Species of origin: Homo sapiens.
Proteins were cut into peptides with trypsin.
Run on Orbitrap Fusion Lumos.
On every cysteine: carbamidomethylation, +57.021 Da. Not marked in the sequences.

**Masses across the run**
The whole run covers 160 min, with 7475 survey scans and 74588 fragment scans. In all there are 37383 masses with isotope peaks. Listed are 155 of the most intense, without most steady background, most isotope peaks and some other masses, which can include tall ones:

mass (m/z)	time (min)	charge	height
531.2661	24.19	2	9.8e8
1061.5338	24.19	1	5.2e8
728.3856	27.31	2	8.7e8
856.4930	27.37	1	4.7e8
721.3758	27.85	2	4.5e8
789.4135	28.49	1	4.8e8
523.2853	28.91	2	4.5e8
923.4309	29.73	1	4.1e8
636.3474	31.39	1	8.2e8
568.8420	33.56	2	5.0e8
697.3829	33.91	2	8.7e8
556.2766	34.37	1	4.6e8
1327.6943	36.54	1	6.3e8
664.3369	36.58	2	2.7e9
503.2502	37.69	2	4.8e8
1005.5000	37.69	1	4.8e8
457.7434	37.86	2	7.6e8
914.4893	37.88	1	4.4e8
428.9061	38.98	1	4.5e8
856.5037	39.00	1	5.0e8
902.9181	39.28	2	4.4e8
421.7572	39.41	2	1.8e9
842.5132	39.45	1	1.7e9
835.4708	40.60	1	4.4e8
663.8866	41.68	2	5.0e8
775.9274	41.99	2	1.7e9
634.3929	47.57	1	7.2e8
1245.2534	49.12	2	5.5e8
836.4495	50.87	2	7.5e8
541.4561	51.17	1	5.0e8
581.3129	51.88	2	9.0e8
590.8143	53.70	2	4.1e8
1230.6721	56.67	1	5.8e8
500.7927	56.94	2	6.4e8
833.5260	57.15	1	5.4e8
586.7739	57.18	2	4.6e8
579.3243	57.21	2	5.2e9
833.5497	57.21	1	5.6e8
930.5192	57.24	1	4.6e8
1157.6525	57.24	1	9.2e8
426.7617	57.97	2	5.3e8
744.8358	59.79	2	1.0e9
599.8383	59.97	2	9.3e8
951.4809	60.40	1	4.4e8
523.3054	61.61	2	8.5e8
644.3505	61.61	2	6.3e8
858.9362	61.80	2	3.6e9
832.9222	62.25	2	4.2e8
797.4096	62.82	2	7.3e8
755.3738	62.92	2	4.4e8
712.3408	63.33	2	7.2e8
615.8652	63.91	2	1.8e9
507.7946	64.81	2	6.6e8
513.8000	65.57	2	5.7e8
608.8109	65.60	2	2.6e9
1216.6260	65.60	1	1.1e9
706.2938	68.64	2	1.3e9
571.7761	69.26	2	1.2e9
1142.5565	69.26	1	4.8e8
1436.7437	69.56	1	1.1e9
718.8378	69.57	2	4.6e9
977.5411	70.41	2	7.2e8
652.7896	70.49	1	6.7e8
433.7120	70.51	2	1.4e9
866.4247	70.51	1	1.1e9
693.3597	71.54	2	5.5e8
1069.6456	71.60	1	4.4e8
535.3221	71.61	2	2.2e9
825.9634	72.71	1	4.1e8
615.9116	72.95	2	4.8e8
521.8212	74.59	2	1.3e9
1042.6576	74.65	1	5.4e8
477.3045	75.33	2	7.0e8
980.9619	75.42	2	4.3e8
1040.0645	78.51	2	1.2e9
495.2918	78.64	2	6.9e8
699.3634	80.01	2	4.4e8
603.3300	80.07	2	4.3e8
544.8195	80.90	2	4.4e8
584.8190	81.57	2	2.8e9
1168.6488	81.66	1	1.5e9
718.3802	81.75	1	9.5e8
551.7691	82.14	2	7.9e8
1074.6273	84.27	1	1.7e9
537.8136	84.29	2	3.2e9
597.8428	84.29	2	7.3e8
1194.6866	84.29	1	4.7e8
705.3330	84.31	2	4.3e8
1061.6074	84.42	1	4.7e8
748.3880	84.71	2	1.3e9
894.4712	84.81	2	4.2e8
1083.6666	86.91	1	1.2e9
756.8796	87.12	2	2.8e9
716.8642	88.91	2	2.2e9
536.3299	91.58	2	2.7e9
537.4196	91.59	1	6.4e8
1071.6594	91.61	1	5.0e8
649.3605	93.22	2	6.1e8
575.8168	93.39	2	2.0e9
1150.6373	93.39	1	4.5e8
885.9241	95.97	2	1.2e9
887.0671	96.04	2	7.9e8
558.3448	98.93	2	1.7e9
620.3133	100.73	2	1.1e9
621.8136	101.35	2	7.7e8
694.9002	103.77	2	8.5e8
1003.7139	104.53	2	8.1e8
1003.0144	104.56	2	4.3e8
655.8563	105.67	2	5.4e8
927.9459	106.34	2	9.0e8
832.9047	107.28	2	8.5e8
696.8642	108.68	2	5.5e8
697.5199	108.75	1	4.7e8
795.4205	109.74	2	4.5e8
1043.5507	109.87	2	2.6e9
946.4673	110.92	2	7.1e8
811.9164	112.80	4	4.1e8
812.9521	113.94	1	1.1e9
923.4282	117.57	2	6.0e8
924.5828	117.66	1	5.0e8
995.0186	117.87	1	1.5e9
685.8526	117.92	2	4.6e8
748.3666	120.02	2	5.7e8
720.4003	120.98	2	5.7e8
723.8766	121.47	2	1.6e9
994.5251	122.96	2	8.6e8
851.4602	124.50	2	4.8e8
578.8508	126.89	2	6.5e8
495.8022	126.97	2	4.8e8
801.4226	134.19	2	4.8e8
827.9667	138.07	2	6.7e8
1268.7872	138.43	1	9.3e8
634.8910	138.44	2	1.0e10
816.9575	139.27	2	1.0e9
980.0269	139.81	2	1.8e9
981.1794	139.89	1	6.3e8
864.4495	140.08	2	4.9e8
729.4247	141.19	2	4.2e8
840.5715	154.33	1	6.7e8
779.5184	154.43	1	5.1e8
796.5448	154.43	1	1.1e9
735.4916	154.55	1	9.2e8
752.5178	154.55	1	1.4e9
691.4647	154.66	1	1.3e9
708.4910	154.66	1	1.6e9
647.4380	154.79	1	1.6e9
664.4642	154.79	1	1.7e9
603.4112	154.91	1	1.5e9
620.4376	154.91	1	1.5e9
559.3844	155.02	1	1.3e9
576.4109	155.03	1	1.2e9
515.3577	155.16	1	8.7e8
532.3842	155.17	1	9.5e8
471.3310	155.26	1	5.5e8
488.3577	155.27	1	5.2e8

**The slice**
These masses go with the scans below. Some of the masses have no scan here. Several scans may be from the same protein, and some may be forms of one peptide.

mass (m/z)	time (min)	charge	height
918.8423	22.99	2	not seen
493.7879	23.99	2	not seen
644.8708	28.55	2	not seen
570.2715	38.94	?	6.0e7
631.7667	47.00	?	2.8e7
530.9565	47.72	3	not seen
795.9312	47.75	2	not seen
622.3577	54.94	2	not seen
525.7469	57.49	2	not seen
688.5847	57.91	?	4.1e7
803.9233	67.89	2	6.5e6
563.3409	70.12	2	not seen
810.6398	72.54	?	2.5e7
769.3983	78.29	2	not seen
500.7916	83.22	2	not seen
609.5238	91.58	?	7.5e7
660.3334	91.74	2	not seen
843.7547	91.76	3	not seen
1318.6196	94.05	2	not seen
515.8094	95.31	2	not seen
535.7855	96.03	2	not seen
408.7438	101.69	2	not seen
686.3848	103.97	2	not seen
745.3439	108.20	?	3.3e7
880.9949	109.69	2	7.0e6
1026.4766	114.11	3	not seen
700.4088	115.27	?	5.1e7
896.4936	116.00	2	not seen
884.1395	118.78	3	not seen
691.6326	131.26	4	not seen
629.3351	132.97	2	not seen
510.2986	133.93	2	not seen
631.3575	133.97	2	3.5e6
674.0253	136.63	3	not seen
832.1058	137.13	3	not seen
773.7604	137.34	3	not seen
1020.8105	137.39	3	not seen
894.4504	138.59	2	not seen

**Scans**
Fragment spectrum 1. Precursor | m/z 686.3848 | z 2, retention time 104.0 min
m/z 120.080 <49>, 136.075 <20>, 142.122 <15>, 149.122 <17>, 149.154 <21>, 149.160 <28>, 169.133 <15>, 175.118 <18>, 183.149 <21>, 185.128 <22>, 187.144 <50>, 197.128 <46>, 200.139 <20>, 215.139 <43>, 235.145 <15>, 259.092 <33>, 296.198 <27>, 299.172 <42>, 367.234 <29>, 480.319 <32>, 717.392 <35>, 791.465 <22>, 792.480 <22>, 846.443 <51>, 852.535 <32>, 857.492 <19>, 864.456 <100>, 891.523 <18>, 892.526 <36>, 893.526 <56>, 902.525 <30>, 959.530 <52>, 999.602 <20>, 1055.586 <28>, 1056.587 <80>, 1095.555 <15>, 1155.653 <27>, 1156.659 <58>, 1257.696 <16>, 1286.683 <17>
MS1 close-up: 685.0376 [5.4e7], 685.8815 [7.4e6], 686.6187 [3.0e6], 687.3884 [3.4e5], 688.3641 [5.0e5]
Assignments: nothing assigned
Match: no reliable match

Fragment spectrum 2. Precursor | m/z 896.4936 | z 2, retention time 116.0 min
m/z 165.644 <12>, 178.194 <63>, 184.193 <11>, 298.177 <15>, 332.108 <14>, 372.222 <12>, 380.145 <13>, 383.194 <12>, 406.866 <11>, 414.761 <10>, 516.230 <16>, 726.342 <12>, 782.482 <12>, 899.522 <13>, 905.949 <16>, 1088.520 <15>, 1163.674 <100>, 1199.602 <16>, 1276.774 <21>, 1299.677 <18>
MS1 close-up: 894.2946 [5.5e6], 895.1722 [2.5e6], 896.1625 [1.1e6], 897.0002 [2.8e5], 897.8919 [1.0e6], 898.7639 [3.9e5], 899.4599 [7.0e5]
Assignments: VTP internal = 298.177 | b3 = 332.108 | y3 = 372.222 | b5 = 516.230 | y7 = 782.482 | y11 = 1163.674 | y12 = 1276.774
Match: DESLALPAVNPLVTPQK
Match confidence: high, 90%
Could also be: none in contention
Protein: Dedicator of cytokinesis protein 9 (DOCK9, Q9BZ29)

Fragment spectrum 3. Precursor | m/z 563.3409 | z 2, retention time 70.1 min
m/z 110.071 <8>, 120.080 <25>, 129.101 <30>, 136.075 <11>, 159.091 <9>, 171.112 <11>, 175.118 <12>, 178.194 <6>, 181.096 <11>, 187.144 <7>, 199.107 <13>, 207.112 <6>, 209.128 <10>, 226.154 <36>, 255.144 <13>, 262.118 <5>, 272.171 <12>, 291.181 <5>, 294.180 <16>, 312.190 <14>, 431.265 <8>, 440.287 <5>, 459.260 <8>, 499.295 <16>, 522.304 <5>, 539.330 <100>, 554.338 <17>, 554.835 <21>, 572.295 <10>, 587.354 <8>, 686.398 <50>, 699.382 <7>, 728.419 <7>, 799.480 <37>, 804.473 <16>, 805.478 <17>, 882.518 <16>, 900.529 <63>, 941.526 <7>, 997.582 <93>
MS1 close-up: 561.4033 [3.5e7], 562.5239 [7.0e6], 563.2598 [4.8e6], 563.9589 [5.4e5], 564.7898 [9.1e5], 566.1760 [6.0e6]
Assignments: immonium F = 120.080 | AV internal = 171.112 | y1 = 175.118 | PT-H2O internal = 181.096 | PT internal = 199.107 | b2-NH3 = 209.128 | b2 = 226.154 | y2-NH3 = 255.144 | y2 = 272.171 | b5++ = 294.180 | PTL internal = 312.190 | b4 = 440.287 | PTLF internal = 459.260 | y9++ = 499.295 | y5-NH3 = 522.304 | y5 = 539.330 | p-H2O++ = 554.338 | p-H2O++ iso1 = 554.835 | b5 = 587.354 | y6 = 686.398 | y7 = 799.480 | y8-H2O = 882.518 | y8 = 900.529 | y9 = 997.582
Match: KPTLFPAVPR
Match confidence: very high, 99%
Could also be: none in contention
Protein: Long-chain-fatty-acid--CoA ligase 5 (ACSL5, Q9ULC5)

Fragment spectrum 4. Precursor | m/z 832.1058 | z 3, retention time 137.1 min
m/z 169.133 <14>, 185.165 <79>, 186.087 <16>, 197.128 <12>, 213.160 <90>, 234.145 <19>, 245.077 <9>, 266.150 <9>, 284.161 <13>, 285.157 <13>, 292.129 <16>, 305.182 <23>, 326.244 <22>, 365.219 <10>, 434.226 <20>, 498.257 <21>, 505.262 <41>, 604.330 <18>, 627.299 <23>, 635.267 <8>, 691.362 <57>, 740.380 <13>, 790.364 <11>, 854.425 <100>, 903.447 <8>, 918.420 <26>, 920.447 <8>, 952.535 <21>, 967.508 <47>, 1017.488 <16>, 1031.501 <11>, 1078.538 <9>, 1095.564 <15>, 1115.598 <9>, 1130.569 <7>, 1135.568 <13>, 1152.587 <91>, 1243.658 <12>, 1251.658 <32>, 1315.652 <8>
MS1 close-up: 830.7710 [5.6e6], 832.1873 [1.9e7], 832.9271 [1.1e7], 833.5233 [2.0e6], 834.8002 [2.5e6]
Assignments: PV-CO internal = 169.133 | a2 = 185.165 | GQ internal = 186.087 | PV internal = 197.128 | b2 = 213.160 | y2 = 234.145 | DE internal = 245.077 | PVS-H2O internal = 266.150 | PVS internal = 284.161 | QVG internal = 285.157 | YQ internal = 292.129 | y3 = 305.182 | b3 = 326.244 | y4 = 434.226 | PVSVD internal = 498.257 | y5 = 505.262 | y6 = 604.330 | PVSVDE internal = 627.299 | y7 = 691.362 | y8 = 854.425 | b9 = 952.535 | y9 = 967.508 | y10-NH3 = 1078.538 | y10 = 1095.564 | b10 = 1115.598 | y11-NH3 = 1135.568 | y11 = 1152.587 | b11 = 1243.658 | y12 = 1251.658
Match: VILPVSVDEYQVGQLYSVAEASK
Match confidence: very high, 99%
Could also be: none in contention
Protein: Phosphatidylinositol transfer protein alpha isoform (PITPNA, Q00169)

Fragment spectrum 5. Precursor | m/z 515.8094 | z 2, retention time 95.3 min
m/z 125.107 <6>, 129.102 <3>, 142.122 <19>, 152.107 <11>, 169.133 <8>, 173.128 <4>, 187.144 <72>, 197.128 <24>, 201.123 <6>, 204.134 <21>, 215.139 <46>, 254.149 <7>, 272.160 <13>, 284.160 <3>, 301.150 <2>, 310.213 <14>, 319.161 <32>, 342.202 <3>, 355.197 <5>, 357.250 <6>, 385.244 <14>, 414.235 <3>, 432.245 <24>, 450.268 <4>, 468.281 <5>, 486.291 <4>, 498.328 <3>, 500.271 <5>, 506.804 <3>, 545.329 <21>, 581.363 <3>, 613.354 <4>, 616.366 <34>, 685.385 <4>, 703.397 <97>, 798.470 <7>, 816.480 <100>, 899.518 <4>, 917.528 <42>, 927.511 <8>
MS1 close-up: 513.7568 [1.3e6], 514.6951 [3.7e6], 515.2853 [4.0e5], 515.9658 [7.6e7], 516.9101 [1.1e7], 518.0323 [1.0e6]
Assignments: y1-H2O = 129.102 | LS-CO internal = 173.128 | a2 = 187.144 | b2-H2O = 197.128 | LS internal = 201.123 | y2 = 204.134 | b2 = 215.139 | LSA-H2O internal = 254.149 | LSA internal = 272.160 | y3-H2O = 301.150 | b3-H2O = 310.213 | y3 = 319.161 | LLD internal = 342.202 | LSAL internal = 385.244 | y4-H2O = 414.235 | y4 = 432.245 | b5-H2O = 468.281 | b5 = 486.291 | p-H2O++ = 506.804 | y5 = 545.329 | b6-H2O = 581.363 | y6 = 616.366 | y7-H2O = 685.385 | y7 = 703.397 | y8-H2O = 798.470 | y8 = 816.480 | y9-H2O = 899.518 | y9 = 917.528
Match: LTLSALLDGK
Match confidence: low, 50%
Could also be: LTLSALIDGK [low, 50%]
Protein: Non-selective voltage-gated ion channel VDAC1 (VDAC1, P21796) (or a close relative)

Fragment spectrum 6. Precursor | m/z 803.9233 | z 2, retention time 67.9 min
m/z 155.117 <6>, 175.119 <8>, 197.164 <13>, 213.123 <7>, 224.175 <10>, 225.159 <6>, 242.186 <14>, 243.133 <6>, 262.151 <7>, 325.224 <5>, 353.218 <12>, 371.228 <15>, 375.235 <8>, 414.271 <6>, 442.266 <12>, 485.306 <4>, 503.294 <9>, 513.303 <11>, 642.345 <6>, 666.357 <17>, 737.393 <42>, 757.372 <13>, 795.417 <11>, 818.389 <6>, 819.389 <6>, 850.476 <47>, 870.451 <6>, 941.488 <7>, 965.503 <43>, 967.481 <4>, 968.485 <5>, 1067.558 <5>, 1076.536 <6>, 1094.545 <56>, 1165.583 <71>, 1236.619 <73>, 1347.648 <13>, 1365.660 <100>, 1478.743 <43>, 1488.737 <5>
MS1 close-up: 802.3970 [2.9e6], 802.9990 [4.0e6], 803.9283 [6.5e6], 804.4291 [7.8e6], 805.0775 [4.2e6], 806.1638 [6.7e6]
Assignments: y1 = 175.119 | b2-H2O = 224.175 | b2-NH3 = 225.159 | b2 = 242.186 | LE internal = 243.133 | y2 = 262.151 | b3-H2O = 353.218 | b3 = 371.228 | y3 = 375.235 | a4 = 414.271 | b4 = 442.266 | a5 = 485.306 | y4 = 503.294 | b5 = 513.303 | b6 = 642.345 | y5 = 666.357 | y6 = 737.393 | b7 = 757.372 | p-NH3++ = 795.417 | y7 = 850.476 | b8 = 870.451 | b9 = 941.488 | y8 = 965.503 | y9-H2O = 1076.536 | y9 = 1094.545 | y10 = 1165.583 | y11 = 1236.619 | y12-H2O = 1347.648 | y12 = 1365.660 | y13 = 1478.743
Match: KLEAAEDIAYQLSR
Match confidence: very high, 99%
Could also be: none in contention
Protein: Prohibitin 1 (PHB1, P35232)

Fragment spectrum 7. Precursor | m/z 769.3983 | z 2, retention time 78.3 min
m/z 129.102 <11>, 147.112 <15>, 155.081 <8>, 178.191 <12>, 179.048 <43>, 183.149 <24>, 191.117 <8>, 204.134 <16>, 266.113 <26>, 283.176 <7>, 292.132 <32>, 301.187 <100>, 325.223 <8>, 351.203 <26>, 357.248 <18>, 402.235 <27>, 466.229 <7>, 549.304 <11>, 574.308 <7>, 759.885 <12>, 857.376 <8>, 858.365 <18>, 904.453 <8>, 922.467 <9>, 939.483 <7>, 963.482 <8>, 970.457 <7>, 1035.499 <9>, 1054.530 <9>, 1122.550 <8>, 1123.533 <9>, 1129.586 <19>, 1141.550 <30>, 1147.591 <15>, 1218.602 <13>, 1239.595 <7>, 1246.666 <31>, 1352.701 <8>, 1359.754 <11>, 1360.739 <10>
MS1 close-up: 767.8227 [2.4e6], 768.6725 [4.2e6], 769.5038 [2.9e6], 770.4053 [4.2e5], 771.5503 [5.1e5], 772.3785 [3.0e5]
Assignments: y1 = 179.048 | y2 = 292.132 | b3 = 325.223 | b11++ = 574.308 | b11-H2O = 1129.586 | b11 = 1147.591 | b12 = 1246.666 | b13 = 1359.754
Match: KPVPPSPEDLSVIC
Match confidence: high, 85%
Could also be: none in contention
Protein: Long-chain-fatty-acid--CoA ligase 5 (ACSL5, Q9ULC5)

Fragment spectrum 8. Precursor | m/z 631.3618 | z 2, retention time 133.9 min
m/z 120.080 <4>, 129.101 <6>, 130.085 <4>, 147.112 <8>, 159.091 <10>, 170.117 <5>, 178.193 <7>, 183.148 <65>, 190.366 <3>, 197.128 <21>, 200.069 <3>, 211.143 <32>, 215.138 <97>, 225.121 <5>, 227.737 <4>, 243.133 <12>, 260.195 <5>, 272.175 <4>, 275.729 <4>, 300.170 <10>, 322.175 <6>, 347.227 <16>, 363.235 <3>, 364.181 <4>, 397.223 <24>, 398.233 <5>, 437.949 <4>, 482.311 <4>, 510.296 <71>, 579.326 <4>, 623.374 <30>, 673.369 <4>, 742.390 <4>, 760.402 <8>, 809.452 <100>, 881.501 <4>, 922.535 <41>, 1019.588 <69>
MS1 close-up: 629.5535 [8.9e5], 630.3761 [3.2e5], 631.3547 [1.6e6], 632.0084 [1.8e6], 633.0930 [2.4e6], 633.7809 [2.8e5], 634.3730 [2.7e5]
Assignments: y1-H2O = 129.101 | y1-NH3 = 130.085 | y1 = 147.112 | immonium W = 159.091 | IP-CO internal = 183.148 | IP internal = 211.143 | a2 = 215.138 | b2-H2O = 225.121 | b2 = 243.133 | y2 = 260.195 | LW-CO internal = 272.175 | LW internal = 300.170 | b3-H2O = 322.175 | y3 = 347.227 | PLW internal = 397.223 | y5 = 623.374 | PLWIY internal = 673.369 | PLWIYS internal = 760.402 | y6 = 809.452 | y7 = 922.535 | y8 = 1019.588
Match: EIPLWIYSLK
Match confidence: very high, 99%
Could also be: none in contention
Protein: Volume-regulated anion channel subunit LRRC8A (LRRC8A, Q8IWT6)

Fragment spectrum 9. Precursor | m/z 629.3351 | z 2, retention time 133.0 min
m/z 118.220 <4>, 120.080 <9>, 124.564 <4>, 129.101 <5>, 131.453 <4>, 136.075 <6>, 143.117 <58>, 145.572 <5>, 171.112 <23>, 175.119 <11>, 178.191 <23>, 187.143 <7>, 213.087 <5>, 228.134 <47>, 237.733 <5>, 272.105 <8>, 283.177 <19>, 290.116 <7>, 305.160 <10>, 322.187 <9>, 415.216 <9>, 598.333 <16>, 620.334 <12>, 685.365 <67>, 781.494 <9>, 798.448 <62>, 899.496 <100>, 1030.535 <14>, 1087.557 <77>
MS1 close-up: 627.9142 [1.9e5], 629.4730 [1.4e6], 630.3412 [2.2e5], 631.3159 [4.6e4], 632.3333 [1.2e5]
Assignments: immonium F = 120.080 | immonium Y = 136.075 | a2 = 143.117 | b2 = 171.112 | y1 = 175.119 | b3 = 228.134 | GMT-H2O internal = 272.105 | GMT internal = 290.116 | y2-NH3 = 305.160 | y2 = 322.187 | y4 = 598.333 | p-H2O++ = 620.334 | y5 = 685.365 | y6 = 798.448 | y7 = 899.496 | y8 = 1030.535 | y9 = 1087.557
Match: GLGMTLSYLFR
Match confidence: very high, 99%
Could also be: none in contention
Protein: NADH dehydrogenase [ubiquinone] iron-sulfur protein 8, mitochondrial (NDUFS8, O00217)

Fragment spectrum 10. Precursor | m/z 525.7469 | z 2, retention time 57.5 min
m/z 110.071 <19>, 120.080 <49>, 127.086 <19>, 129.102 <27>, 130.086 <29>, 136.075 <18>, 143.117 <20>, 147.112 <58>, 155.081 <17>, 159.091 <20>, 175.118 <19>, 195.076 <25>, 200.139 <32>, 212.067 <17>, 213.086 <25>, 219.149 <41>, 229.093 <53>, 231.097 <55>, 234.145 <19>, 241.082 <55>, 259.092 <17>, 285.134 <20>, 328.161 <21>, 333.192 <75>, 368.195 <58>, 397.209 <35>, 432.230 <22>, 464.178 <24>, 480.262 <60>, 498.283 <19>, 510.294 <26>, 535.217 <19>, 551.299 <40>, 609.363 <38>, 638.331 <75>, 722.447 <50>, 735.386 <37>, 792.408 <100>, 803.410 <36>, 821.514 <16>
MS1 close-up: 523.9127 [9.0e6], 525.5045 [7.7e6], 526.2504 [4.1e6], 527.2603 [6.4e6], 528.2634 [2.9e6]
Assignments: immonium F = 120.080 | GP-CO internal = 127.086 | y1-H2O = 129.102 | y1-NH3 = 130.086 | y1 = 147.112 | GP internal = 155.081 | immonium W = 159.091 | a2 = 231.097 | b2-H2O = 241.082 | b2 = 259.092 | y2 = 333.192 | y6++ = 368.195 | y3 = 480.262 | y4 = 551.299 | y5 = 638.331 | y6 = 735.386 | y7 = 792.408
Match: EEGPSAFWK
Match confidence: very high, 99%
Could also be: none in contention
Protein: Electrogenic aspartate/glutamate antiporter SLC25A12, mitochondrial (SLC25A12, O75746)

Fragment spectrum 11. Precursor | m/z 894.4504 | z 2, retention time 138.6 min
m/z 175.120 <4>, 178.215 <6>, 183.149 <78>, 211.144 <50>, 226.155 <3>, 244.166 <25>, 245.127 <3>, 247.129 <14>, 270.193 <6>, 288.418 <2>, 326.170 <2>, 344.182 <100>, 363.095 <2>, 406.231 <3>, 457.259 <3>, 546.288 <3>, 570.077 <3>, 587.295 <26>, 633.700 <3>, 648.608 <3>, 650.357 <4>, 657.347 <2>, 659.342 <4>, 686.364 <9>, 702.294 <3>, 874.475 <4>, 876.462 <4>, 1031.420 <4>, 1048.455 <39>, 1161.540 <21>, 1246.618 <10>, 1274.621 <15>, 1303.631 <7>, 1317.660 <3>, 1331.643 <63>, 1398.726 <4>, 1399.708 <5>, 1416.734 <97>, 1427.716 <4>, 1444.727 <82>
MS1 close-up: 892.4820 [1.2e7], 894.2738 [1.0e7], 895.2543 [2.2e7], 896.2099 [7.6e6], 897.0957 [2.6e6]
Assignments: LP-CO internal = 183.149 | LP internal = 211.144 | y2 = 247.129 | b2 = 270.193 | y3-H2O = 326.170 | y3 = 344.182 | SCD internal = 363.095 | b4 = 587.295 | b5 = 686.364 | b8-NH3 = 1031.420 | b8 = 1048.455 | b9 = 1161.540 | a10 = 1246.618 | b10 = 1274.621 | b11 = 1331.643 | a12 = 1416.734 | b12 = 1444.727
Match: RLW(ox)DVSCDLLGLPID
Match confidence: moderate, 75%
Could also be: none in contention
Protein: Retinol dehydrogenase 11 (RDH11, Q8TC12), if the peptide is right

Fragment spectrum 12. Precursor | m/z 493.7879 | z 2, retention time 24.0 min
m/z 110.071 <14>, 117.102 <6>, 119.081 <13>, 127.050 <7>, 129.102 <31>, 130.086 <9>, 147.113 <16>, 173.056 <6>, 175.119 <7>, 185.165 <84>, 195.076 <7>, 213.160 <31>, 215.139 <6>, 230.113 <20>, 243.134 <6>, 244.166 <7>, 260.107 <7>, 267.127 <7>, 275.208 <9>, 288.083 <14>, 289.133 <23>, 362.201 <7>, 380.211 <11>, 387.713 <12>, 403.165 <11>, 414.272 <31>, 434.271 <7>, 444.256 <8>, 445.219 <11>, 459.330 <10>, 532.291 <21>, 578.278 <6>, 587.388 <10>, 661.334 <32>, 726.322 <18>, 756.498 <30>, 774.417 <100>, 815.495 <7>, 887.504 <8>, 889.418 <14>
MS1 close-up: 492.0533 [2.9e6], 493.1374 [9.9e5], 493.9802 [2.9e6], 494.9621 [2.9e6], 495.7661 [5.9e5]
Assignments: y1-H2O = 129.102 | y1-NH3 = 130.086 | y1 = 147.113 | a2 = 185.165 | b2 = 213.160 | IE-CO internal = 215.139 | IE internal = 243.134 | y2 = 244.166 | CK internal = 289.133 | y6++ = 387.713 | IEC internal = 403.165 | y7++ = 444.256 | y4 = 532.291 | y5 = 661.334 | y6 = 774.417 | y7 = 887.504
Match: VIIECKPK
Match confidence: very high, 99%
Could also be: none in contention
Protein: Contactin-1 (CNTN1, Q12860)

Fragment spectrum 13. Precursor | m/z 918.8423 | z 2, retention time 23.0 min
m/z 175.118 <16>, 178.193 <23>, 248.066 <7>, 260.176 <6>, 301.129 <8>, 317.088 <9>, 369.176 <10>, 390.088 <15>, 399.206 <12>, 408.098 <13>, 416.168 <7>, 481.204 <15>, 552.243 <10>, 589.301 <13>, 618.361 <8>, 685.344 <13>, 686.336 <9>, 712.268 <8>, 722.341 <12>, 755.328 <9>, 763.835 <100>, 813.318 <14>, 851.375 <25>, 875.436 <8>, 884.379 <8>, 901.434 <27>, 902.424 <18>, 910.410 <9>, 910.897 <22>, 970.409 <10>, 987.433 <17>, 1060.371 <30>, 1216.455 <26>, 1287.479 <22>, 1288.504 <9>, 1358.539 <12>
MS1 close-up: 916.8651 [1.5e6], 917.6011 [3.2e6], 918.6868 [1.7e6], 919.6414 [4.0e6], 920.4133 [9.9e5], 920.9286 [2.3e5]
Assignments: b2 = 248.066 | b3-H2O = 390.088 | b3 = 408.098 | y4 = 481.204 | y5 = 552.243 | y6 = 712.268 | y7 = 813.318 | y9 = 1060.371 | y11 = 1216.455 | y13 = 1358.539
Match: CSCAAAGVSCTCASSCK
Match confidence: very high, 99%
Could also be: none in contention
Protein: Metallothionein-1G (MT1G, P13640)

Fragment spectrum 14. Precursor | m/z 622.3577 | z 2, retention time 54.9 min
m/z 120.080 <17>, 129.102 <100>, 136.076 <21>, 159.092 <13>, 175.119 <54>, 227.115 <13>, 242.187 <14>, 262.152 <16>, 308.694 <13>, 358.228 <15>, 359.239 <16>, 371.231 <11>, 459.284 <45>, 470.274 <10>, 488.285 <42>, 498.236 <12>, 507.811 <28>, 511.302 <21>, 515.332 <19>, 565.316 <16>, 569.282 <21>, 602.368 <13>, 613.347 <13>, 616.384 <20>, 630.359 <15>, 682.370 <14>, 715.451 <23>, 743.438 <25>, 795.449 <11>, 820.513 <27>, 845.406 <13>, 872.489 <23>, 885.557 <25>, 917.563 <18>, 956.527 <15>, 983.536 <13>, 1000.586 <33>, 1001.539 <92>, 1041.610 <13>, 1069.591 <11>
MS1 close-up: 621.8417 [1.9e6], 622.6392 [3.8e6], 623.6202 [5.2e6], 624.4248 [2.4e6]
Assignments: y1 = 175.119 | b2-NH3 = 227.115 | y6++ = 358.228 | y5 = 602.368 | p-H2O++ = 613.347 | y6 = 715.451 | y8 = 885.557 | b9 = 956.527 | y9-NH3 = 983.536 | y9 = 1000.586 | a10 = 1041.610 | b10 = 1069.591
Match: SRDGLLTVNLR
Match confidence: high, 95%
Could also be: none in contention
Protein: Pleckstrin homology domain-containing family B member 1 (PLEKHB1, Q9UF11)

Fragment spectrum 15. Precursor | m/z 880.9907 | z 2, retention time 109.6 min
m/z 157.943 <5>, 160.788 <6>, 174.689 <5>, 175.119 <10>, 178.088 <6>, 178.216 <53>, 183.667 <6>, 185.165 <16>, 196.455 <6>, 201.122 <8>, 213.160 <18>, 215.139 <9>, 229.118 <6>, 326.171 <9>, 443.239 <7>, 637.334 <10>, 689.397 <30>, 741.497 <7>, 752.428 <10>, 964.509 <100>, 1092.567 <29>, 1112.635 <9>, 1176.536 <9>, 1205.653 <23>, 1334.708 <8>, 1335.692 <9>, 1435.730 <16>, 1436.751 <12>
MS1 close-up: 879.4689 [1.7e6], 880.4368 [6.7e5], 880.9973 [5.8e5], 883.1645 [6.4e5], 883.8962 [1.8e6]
Assignments: y1 = 175.119 | a2 = 185.165 | b2 = 213.160 | LT internal = 215.139 | y6 = 752.428 | y8 = 964.509 | y9 = 1092.567 | y10 = 1205.653 | y12 = 1435.730
Match: VLLTELQPDTTYIVR
Match confidence: very high, 99%
Could also be: none in contention
Protein: Ephrin type-A receptor 1 (EPHA1, P21709)

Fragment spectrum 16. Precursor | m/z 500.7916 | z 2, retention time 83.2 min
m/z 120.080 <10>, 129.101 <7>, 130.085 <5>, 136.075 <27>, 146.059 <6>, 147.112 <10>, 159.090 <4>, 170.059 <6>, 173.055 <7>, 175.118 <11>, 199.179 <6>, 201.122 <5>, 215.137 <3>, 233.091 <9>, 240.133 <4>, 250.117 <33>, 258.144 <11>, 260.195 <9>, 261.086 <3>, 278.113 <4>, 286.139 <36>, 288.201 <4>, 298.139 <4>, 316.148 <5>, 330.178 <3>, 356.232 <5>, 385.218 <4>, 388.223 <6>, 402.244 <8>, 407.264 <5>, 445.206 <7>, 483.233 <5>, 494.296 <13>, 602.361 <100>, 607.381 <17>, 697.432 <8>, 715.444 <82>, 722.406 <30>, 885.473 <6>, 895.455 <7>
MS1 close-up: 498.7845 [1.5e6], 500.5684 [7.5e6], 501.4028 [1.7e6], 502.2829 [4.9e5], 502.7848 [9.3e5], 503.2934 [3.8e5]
Compared with scan 14, this peptide measures about 243.13 Da lighter. Shared peaks include that scan's y1, y5 and y6.
Assignments: b2 = 173.055 | y1 = 175.118 | TV internal = 201.122 | LT internal = 215.137 | a3 = 258.144 | b3 = 286.139 | y2 = 288.201 | y3-NH3 = 385.218 | y3 = 402.244 | y5 = 602.361 | y6-H2O = 697.432 | y6 = 715.444
Match: DGLLTVNLR
Match confidence: very high, 99%
Could also be: none in contention
Protein: Pleckstrin homology domain-containing family B member 1 (PLEKHB1, Q9UF11)
Probable second peptide in the scan: NYDLSFLK, charge 2, m/z 500.26; its peaks: y1 = 147.112 | y2 = 260.195 | b2 = 278.113 | y3 = 407.264 | y4 = 494.296 | y5 = 607.381 | y6 = 722.406 | y7 = 885.473

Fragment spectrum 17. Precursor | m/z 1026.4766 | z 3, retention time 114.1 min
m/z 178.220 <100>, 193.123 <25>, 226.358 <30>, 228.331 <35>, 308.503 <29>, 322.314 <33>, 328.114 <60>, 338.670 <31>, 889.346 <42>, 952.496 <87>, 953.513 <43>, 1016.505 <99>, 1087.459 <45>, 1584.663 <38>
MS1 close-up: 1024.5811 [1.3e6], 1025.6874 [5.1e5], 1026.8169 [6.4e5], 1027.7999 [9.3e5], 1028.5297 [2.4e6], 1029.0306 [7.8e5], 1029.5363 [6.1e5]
Assignments: PDD internal = 328.114 | b7 = 889.346 | y8-CH4SO = 952.496 | y8 = 1016.505 | b9 = 1087.459 | b14 = 1584.663
Match: CVEHAYEPTPDDVAISYLPLAHM(ox)FER via the M+1 peak
Match confidence: low, 55%
Could also be: none in contention
Protein: Long-chain-fatty-acid--CoA ligase 5 (ACSL5, Q9ULC5), if the peptide is right

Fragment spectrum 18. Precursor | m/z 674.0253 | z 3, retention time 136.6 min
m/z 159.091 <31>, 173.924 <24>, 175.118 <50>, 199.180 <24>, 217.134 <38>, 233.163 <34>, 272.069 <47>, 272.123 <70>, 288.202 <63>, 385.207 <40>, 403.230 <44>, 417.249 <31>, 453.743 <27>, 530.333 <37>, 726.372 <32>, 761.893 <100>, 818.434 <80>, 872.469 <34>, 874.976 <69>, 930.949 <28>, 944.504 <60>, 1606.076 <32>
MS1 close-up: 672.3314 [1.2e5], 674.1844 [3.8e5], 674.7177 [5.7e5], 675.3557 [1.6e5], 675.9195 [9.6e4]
Assignments: y1 = 175.118 | b3 = 272.123 | y2 = 288.202 | b4 = 385.207 | y4 = 530.333 | y14++ = 726.372 | y15++ = 761.893 | y16++ = 818.434 | y17++ = 874.976
Match: AAELIANSLATAGDGLIELR with a sodium ion in place of a proton (+21.982 Da); the site is not settled
Match confidence: low, 40%
Could also be: none in contention
Protein: Prohibitin 1 (PHB1, P35232), if the peptide is right

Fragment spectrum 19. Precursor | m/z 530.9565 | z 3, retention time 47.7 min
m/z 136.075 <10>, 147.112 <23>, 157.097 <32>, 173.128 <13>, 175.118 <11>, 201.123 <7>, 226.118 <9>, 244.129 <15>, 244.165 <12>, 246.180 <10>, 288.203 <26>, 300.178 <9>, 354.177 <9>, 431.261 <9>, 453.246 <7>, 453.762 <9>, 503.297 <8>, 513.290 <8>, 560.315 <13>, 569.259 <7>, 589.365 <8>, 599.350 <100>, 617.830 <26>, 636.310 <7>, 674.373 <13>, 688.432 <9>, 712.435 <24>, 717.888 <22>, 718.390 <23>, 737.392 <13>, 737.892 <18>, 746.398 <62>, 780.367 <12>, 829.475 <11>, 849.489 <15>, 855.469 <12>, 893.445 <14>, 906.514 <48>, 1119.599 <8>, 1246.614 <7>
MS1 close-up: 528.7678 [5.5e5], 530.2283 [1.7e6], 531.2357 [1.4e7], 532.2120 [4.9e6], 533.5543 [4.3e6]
Assignments: y1 = 147.112 | b2 = 157.097 | SL-CO internal = 173.128 | SL internal = 201.123 | b3-H2O = 226.118 | b3 = 244.129 | y2 = 246.180 | y7++ = 300.178 | PAGGA internal = 354.177 | y5 = 431.261 | PAGGAV internal = 453.246 | y10++ = 453.762 | y11++ = 503.297 | y12++ = 560.315 | b6-NH3 = 569.259 | y7 = 599.350 | y13++ = 617.830 | y14++ = 674.373 | y8 = 712.435 | y15++ = 717.888 | y15++ iso1 = 718.390 | y16-H2O++ = 737.392 | y16-NH3++ = 737.892 | y16++ = 746.398 | y9 = 849.489 | y10 = 906.514
Match: VGSLDNVGHLPAGGAVK
Match confidence: very high, 99%
Could also be: none in contention
Protein: Microtubule-associated protein 4 (MAP4, P27816)

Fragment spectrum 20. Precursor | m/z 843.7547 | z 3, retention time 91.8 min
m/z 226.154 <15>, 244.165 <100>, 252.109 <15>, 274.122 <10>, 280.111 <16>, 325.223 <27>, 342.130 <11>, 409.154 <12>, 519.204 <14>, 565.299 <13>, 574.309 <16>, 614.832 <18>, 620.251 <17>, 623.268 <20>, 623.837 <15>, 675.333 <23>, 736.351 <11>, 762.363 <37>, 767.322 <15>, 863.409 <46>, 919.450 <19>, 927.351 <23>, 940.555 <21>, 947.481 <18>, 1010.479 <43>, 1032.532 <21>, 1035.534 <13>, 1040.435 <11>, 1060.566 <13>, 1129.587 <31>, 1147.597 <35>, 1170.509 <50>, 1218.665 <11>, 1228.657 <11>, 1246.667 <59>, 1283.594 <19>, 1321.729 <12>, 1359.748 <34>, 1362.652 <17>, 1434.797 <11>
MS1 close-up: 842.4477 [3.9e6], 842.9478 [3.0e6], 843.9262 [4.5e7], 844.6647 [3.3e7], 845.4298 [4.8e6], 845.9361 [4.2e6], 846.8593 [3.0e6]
Compared with scan 7, this peptide measures about 991.46 Da heavier. Recurring here: that scan's b3, b11, b11++, b12 and b13. Moved by the same mass: that scan's y1 to 1170.509 (y11 here), y2 to 1283.594 (y12 here).
Assignments: b2 = 226.154 | y2 = 244.165 | IC internal = 274.122 | b3 = 325.223 | PED internal = 342.130 | CFT internal = 409.154 | b11-H2O++ = 565.299 | b11++ = 574.309 | b12-H2O++ = 614.832 | PPSPED internal = 623.268 | b12++ = 623.837 | y7 = 675.333 | y8 = 762.363 | y9 = 863.409 | b17-NH3++ = 919.450 | b9 = 947.481 | y10 = 1010.479 | b10 = 1060.566 | b11-H2O = 1129.587 | b11 = 1147.597 | y11 = 1170.509 | a12 = 1218.665 | b12-H2O = 1228.657 | b12 = 1246.667 | y12 = 1283.594 | b13 = 1359.748
Match: KPVPPSPEDLSVICFTSGTTGDPK
Match confidence: very high, 99%
Could also be: none in contention
Protein: Long-chain-fatty-acid--CoA ligase 5 (ACSL5, Q9ULC5)

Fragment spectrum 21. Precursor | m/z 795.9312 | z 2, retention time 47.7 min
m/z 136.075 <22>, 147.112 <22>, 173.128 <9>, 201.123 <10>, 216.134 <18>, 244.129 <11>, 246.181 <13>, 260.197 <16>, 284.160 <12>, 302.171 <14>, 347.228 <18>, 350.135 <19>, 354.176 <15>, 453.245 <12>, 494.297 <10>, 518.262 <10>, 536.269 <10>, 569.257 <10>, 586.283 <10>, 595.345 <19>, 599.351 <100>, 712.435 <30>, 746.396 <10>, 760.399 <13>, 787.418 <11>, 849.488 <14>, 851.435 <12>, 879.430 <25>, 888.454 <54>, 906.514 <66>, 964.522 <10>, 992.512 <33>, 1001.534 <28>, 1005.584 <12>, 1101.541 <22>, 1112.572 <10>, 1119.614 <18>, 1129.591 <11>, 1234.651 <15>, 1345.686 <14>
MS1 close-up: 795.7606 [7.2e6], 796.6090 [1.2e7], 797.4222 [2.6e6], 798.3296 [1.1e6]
Same neutral mass as scan 19, in a different charge state and at about the same time. Shared peaks include scan 19's b3, y1, y2, y7, y8, y9, y10 and y16++.
Assignments: y1 = 147.112 | SL-CO internal = 173.128 | SL internal = 201.123 | a3 = 216.134 | b3 = 244.129 | y2 = 246.181 | PAGGA internal = 354.176 | PAGGAV internal = 453.245 | b6-NH3 = 569.257 | b6 = 586.283 | y7 = 599.351 | y8 = 712.435 | y16++ = 746.396 | p-NH3++ = 787.418 | y9 = 849.488 | a9 = 851.435 | b9 = 879.430 | y10 = 906.514 | a10 = 964.522 | b10 = 992.512 | y11 = 1005.584 | y13 = 1234.651 | b15 = 1345.686
Match: VGSLDNVGHLPAGGAVK
Match confidence: very high, 99%
Could also be: none in contention
Protein: Microtubule-associated protein 4 (MAP4, P27816)
Probable second peptide in the scan: EGYLQIGANTQAAQK, charge 2, m/z 796.41; its peaks: b3 = 350.135 | y7 = 760.399 | y9 = 888.454 | y10 = 1001.534 | y11 = 1129.591

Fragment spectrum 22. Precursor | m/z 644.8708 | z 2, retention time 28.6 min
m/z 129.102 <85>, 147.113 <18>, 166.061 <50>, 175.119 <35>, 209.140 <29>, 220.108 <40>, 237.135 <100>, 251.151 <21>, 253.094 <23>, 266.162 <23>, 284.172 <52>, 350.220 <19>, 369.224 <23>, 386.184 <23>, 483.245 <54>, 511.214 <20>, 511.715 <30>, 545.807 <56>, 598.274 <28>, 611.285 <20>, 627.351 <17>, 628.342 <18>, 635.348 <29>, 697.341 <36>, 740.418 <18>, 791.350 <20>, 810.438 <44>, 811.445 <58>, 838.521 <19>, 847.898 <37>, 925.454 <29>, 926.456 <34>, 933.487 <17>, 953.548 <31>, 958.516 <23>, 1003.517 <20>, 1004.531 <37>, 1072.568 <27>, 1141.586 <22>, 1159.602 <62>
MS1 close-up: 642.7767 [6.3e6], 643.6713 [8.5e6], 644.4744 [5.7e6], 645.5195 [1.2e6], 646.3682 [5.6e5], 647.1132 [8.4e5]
Assignments: y1 = 175.119 | y3 = 369.224 | y9++ = 545.807 | y7 = 838.521 | y8 = 953.548
Match: VVHDLDKLPPR
Match confidence: high, 90%
Could also be: none in contention
Protein: Mitochondrial inner membrane protein OXA1L (OXA1L, Q15070)

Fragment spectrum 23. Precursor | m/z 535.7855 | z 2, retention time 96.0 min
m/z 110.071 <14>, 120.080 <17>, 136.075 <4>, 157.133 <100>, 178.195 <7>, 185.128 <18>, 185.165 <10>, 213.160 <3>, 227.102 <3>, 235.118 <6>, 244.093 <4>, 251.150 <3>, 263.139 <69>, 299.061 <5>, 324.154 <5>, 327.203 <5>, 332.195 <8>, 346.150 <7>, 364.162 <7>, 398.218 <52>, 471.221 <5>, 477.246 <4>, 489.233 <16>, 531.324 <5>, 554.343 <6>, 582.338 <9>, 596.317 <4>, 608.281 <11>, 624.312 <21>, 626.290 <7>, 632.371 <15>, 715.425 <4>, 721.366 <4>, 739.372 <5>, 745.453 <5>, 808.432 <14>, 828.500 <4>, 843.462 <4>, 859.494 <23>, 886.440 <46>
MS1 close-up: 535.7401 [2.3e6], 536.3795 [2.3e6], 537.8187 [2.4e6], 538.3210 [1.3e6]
Assignments: immonium H = 110.071 | immonium F = 120.080 | a2 = 157.133 | b2 = 185.128 | PE internal = 227.102 | HP internal = 235.118 | LH internal = 251.150 | y2 = 263.139 | PEP internal = 324.154 | b3 = 332.195 | HPE-H2O internal = 346.150 | HPE internal = 364.162 | FLH internal = 398.218 | y4-H2O = 471.221 | LHPE internal = 477.246 | y4 = 489.233 | a5 = 554.343 | b5 = 582.338 | y5-H2O = 608.281 | y5 = 626.290 | y6-H2O = 721.366 | y6 = 739.372 | b7 = 808.432 | y7 = 886.440
Match: AIFLHPEPF
Match confidence: very high, 98%
Could also be: none in contention
Protein: Long-chain-fatty-acid--CoA ligase 5 (ACSL5, Q9ULC5) (or a close relative)

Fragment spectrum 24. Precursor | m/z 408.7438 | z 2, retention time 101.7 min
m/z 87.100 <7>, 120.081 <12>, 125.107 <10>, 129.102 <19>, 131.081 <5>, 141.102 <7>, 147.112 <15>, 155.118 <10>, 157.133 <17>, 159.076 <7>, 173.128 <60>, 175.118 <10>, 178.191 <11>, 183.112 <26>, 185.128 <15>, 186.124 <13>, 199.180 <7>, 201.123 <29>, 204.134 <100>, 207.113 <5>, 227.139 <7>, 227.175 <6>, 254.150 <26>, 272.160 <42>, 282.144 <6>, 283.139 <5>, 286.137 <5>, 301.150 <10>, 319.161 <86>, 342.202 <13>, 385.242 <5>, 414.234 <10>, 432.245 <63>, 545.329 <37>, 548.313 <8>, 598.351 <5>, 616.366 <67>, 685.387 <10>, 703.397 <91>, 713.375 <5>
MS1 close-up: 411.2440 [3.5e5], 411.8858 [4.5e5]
Assignments: y1-H2O = 129.102 | SA-CO internal = 131.081 | y1 = 147.112 | AL-CO internal = 157.133 | SA internal = 159.076 | a2 = 173.128 | b2-H2O = 183.112 | AL internal = 185.128 | y2-H2O = 186.124 | LL-CO internal = 199.180 | b2 = 201.123 | y2 = 204.134 | LL internal = 227.175 | b3-H2O = 254.150 | b3 = 272.160 | LDG internal = 286.137 | y3-H2O = 301.150 | y3 = 319.161 | LLD internal = 342.202 | b4 = 385.242 | y4-H2O = 414.234 | y4 = 432.245 | y5 = 545.329 | y6-H2O = 598.351 | y6 = 616.366 | y7-H2O = 685.387 | y7 = 703.397
Match: LSALLDGK
Match confidence: moderate, 70%
Could also be: LSALIDGK [very low, 25%]
Protein: Non-selective voltage-gated ion channel VDAC1 (VDAC1, P21796) (or a close relative)

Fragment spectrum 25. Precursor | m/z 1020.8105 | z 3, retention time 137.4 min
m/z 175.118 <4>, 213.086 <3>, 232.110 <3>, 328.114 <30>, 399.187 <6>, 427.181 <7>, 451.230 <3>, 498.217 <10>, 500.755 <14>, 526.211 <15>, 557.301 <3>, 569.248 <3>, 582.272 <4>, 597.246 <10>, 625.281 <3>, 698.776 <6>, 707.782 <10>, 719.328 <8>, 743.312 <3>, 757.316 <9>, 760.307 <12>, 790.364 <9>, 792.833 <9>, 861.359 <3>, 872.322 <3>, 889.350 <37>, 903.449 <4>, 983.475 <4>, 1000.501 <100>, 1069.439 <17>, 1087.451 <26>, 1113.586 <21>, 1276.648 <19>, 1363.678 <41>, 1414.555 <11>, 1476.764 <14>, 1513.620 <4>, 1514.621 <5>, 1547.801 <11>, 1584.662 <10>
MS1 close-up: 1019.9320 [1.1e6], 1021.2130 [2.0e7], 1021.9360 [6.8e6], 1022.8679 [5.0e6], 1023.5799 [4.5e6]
Assignments: y1 = 175.118 | PD internal = 213.086 | a2 = 232.110 | PDD internal = 328.114 | PDDV internal = 427.181 | y3 = 451.230 | PDDVA internal = 498.217 | y8++ = 500.755 | b4 = 526.211 | y9++ = 557.301 | a5 = 569.248 | y4 = 582.272 | b5 = 597.246 | PTPDDV internal = 625.281 | b12-H2O++ = 698.776 | b12++ = 707.782 | y5 = 719.328 | b13++ = 757.316 | b6 = 760.307 | y6 = 790.364 | b14++ = 792.833 | a7 = 861.359 | b7 = 889.350 | y7 = 903.449 | y8-NH3 = 983.475 | y8 = 1000.501 | b9-H2O = 1069.439 | b9 = 1087.451 | y9 = 1113.586 | y10 = 1276.648 | y11 = 1363.678 | b12 = 1414.555 | y12 = 1476.764 | b13 = 1513.620 | b13 iso1 = 1514.621 | y13 = 1547.801 | b14 = 1584.662
Match: CVEHAYEPTPDDVAISYLPLAHMFER
Match confidence: very high, 99%
Could also be: none in contention
Protein: Long-chain-fatty-acid--CoA ligase 5 (ACSL5, Q9ULC5)

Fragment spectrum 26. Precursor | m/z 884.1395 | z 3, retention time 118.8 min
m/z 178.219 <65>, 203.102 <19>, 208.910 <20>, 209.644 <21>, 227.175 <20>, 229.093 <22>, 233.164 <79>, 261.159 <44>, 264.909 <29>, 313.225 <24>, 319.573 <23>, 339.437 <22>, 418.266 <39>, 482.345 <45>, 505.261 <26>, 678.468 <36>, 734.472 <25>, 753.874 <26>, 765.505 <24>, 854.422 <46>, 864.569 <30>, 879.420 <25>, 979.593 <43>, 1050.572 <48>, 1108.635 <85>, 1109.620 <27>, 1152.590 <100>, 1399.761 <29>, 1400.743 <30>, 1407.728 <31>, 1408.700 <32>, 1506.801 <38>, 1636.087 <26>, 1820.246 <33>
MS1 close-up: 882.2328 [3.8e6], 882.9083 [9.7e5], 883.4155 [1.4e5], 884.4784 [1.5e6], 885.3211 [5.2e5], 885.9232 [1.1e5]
Against scan 4, the neutral mass is about 156.10 Da heavier. Recurring here: scan 4's y5, y8 and y11. Shifted by that mass: that scan's b3 to 482.345 (b4 here), b9 to 1108.635 (b10 here), b11 to 1399.761 (b12 here).
Assignments: IL internal = 227.175 | b4-NH3++ = 233.164 | b4 = 482.345 | y5 = 505.261 | b6 = 678.468 | b7 = 765.505 | y8 = 854.422 | b8 = 864.569 | b9 = 979.593 | b10 = 1108.635 | y11 = 1152.590 | b12 = 1399.761
Match: RVILPVSVDEYQVGQLYSVAEASK
Match confidence: high, 90%
Could also be: none in contention
Protein: Phosphatidylinositol transfer protein alpha isoform (PITPNA, Q00169)

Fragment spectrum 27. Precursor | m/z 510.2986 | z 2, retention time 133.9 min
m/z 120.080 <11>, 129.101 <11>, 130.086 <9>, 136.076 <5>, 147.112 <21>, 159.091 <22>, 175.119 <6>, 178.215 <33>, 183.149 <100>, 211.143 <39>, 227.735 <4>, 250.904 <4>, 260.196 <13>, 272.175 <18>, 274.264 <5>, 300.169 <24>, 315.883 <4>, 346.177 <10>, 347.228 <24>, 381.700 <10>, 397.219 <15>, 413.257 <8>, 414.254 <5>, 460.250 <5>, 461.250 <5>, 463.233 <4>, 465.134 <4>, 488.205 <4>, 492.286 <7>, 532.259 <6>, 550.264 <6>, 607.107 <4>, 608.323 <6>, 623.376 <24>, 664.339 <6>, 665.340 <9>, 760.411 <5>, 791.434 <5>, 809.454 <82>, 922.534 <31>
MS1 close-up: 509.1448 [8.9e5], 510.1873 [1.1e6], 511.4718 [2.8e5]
Relative to scan 8, the neutral mass is about 242.13 Da lighter. The peaks in common include that scan's y1, y2, y3, y5, y6 and y7.
Assignments: y1-H2O = 129.101 | y1-NH3 = 130.086 | immonium Y = 136.076 | y1 = 147.112 | immonium W = 159.091 | a2 = 183.149 | b2 = 211.143 | y2 = 260.196 | LW-CO internal = 272.175 | LW internal = 300.169 | y3 = 347.228 | b3 = 397.219 | LWI internal = 413.257 | WIY internal = 463.233 | y4-H2O = 492.286 | WIYS internal = 550.264 | y5 = 623.376 | b6 = 760.411 | y6-H2O = 791.434 | y6 = 809.454 | y7 = 922.534
Match: PLWIYSLK
Match confidence: very high, 99%
Could also be: none in contention
Protein: Volume-regulated anion channel subunit LRRC8A (LRRC8A, Q8IWT6)

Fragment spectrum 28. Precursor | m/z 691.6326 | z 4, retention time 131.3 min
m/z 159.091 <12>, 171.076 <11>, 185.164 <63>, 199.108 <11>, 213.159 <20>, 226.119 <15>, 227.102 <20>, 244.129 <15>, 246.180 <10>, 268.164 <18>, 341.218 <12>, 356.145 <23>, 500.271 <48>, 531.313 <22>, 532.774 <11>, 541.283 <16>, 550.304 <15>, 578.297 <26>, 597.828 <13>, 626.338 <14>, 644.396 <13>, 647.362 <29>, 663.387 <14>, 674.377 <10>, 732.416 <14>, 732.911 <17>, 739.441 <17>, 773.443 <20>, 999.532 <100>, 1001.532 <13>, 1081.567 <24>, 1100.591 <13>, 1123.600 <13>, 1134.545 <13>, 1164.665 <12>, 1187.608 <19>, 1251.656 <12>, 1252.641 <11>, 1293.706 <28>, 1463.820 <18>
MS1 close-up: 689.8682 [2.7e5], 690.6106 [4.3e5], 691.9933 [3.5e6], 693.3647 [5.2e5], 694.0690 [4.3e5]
Assignments: a2 = 185.164 | PT internal = 199.108 | b2 = 213.159 | PE internal = 227.102 | DK internal = 244.129 | y2 = 246.180 | b3 = 341.218 | PEE internal = 356.145 | y9++ = 500.271 | y5 = 531.313 | y6 = 644.396 | b11++ = 647.362 | b13++ = 732.416 | b6 = 739.441 | y7 = 773.443 | y9 = 999.532 | y10 = 1100.591 | b10 = 1164.665 | y11 = 1187.608 | b11 = 1293.706 | b13 = 1463.820
Match: VIQELRPTLNELGISTPEELGLDKV
Match confidence: very high, 99%
Could also be: none in contention
Protein: Cytochrome c oxidase subunit 5A, mitochondrial (COX5A, P20674)

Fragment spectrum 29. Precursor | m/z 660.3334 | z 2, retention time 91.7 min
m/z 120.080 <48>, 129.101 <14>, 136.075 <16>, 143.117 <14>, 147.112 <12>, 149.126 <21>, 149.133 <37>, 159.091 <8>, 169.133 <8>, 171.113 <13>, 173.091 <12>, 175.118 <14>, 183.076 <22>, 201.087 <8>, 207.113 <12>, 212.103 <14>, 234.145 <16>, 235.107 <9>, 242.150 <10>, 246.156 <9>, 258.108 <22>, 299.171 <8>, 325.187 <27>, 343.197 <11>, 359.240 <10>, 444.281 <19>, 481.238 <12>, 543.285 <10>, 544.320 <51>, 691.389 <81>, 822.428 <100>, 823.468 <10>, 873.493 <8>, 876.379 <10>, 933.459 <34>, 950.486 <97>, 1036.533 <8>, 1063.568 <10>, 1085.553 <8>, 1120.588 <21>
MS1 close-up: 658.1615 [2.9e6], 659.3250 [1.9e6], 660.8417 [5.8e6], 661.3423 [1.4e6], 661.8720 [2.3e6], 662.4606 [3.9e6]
Assignments: immonium F = 120.080 | y1-H2O = 129.101 | y1 = 147.112 | a2 = 207.113 | y2 = 234.145 | b2 = 235.107 | y4 = 444.281 | y9++ = 543.285 | y7 = 823.468 | y9 = 1085.553
Match: FSFDLHEPLSK
Match confidence: high, 85%
Could also be: none in contention
Protein: Endosomal/lysosomal proton channel TMEM175 (TMEM175, Q9BSA9)

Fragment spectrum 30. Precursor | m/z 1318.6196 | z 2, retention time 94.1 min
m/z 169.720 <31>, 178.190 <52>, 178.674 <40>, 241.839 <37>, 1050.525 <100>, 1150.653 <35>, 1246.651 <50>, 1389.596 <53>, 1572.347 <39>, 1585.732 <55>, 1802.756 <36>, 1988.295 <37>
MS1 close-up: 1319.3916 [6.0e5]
Assignments: y10 = 1050.525 | y12 = 1246.651 | b13 = 1389.596 | b15 = 1585.732
Match: TNVSYSAAHEDDVPVPGMAISFEAK via the M+1 peak
Match confidence: low, 60%
Could also be: none in contention
Protein: Voltage-dependent L-type calcium channel subunit beta-2 (CACNB2, Q08289), if the peptide is right

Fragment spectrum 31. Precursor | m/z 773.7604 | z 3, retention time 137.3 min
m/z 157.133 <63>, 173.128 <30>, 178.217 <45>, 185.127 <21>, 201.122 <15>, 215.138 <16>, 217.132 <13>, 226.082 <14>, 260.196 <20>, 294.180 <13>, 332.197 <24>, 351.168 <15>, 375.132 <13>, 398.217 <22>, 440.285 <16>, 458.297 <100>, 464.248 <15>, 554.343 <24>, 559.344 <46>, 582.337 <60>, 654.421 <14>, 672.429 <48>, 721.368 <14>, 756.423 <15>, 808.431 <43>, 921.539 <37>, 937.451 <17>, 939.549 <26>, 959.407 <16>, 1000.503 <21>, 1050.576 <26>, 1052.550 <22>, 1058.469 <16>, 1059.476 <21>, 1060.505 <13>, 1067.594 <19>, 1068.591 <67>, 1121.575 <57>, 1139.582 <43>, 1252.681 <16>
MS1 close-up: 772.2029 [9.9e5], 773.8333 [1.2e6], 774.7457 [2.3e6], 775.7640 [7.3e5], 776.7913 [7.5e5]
Compared with scan 23, this peptide measures about 1248.70 Da heavier. The peaks in common include scan 23's b2, b3, b5 and b7.
Assignments: a2 = 157.133 | SI-CO internal = 173.128 | b2 = 185.127 | SI internal = 201.122 | LT internal = 215.138 | E(-h2o)N internal = 226.082 | y2 = 260.196 | b3 = 332.197 | FLH internal = 398.217 | y4-H2O = 440.285 | y4 = 458.297 | a5 = 554.343 | y5 = 559.344 | b5 = 582.337 | y6-H2O = 654.421 | y6 = 672.429 | y14++ = 756.423 | b7 = 808.431 | y9-NH3 = 939.549 | y10-NH3 = 1050.576 | b9 = 1052.550 | y10 = 1067.594 | b10-H2O = 1121.575 | b10 = 1139.582 | b11 = 1252.681
Match: AIFLHPEPFSIE(-h2o)NGLLTPTLK
Match confidence: high, 85%
Could also be: none in contention
Protein: Long-chain-fatty-acid--CoA ligase 5 (ACSL5, Q9ULC5)

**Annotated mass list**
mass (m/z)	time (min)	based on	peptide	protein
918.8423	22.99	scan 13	CSCAAAGVSCTCASSCK	MT1G
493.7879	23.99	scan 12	VIIECKPK	CNTN1
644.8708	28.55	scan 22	VVHDLDKLPPR	OXA1L
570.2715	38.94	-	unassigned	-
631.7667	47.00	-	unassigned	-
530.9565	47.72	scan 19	VGSLDNVGHLPAGGAVK	MAP4
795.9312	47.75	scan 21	VGSLDNVGHLPAGGAVK	MAP4
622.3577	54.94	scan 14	SRDGLLTVNLR	PLEKHB1
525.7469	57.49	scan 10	EEGPSAFWK	SLC25A12
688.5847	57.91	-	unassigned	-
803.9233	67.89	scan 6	KLEAAEDIAYQLSR	PHB1
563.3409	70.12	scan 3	KPTLFPAVPR	ACSL5
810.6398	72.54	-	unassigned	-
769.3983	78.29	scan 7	KPVPPSPEDLSVIC	ACSL5
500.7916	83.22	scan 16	DGLLTVNLR	PLEKHB1
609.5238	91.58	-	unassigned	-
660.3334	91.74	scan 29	FSFDLHEPLSK	TMEM175
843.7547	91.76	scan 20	KPVPPSPEDLSVICFTSGTTGDPK	ACSL5
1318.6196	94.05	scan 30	TNVSYSAAHEDDVPVPGMAISFEAK via the M+1 peak (uncertain)	CACNB2, if the peptide is right
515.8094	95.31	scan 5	LTLSALLDGK (I or L uncertain)	VDAC1 (or a close relative)
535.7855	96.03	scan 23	AIFLHPEPF	ACSL5 (or a close relative)
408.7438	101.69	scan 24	LSALLDGK (I or L uncertain)	VDAC1 (or a close relative)
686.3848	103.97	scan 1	unassigned	-
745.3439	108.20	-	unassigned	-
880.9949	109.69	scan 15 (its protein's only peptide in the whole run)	VLLTELQPDTTYIVR	EPHA1 (rests on one peptide)
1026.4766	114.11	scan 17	CVEHAYEPTPDDVAISYLPLAHM(ox)FER via the M+1 peak (uncertain)	ACSL5, if the peptide is right
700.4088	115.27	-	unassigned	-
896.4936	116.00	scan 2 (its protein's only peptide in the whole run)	DESLALPAVNPLVTPQK	DOCK9 (rests on one peptide)
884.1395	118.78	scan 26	RVILPVSVDEYQVGQLYSVAEASK	PITPNA
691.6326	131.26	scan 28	VIQELRPTLNELGISTPEELGLDKV	COX5A
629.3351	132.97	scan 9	GLGMTLSYLFR	NDUFS8
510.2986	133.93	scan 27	PLWIYSLK	LRRC8A
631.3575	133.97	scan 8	EIPLWIYSLK	LRRC8A
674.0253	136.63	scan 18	AAELIANSLATAGDGLIELR with a sodium ion in place of a proton (+21.982 Da); the site is not settled (only a guess)	PHB1, if the peptide is right
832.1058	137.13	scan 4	VILPVSVDEYQVGQLYSVAEASK	PITPNA
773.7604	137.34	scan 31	AIFLHPEPFSIE(-h2o)NGLLTPTLK	ACSL5
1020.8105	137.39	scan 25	CVEHAYEPTPDDVAISYLPLAHMFER	ACSL5
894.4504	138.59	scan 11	RLW(ox)DVSCDLLGLPID (uncertain)	RDH11, if the peptide is right

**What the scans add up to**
- Scans 3, 7, 20, 23, 25 and 31: 6 peptides of Long-chain-fatty-acid--CoA ligase 5 (ACSL5, Q9ULC5). These scans cover residues 246-269, 288-313, 344-353 and 640-660 of its 683 residues. 1 of the peptides could also come from a close relative. Scan 17 may belong here too.
- Scans 4 and 26: 2 peptides of Phosphatidylinositol transfer protein alpha isoform (PITPNA, Q00169). These scans cover residues 8-31 of its 270 residues.
- Scans 5 and 24: 2 peptides of Non-selective voltage-gated ion channel VDAC1 (VDAC1, P21796). These scans cover residues 257-266 of its 283 residues. Each could also come from a close relative.
- Scans 8 and 27: 2 peptides of Volume-regulated anion channel subunit LRRC8A (LRRC8A, Q8IWT6). These scans cover residues 507-516 of its 810 residues.
- Scans 14 and 16: 2 peptides of Pleckstrin homology domain-containing family B member 1 (PLEKHB1, Q9UF11). These scans cover residues 91-101 of its 243 residues.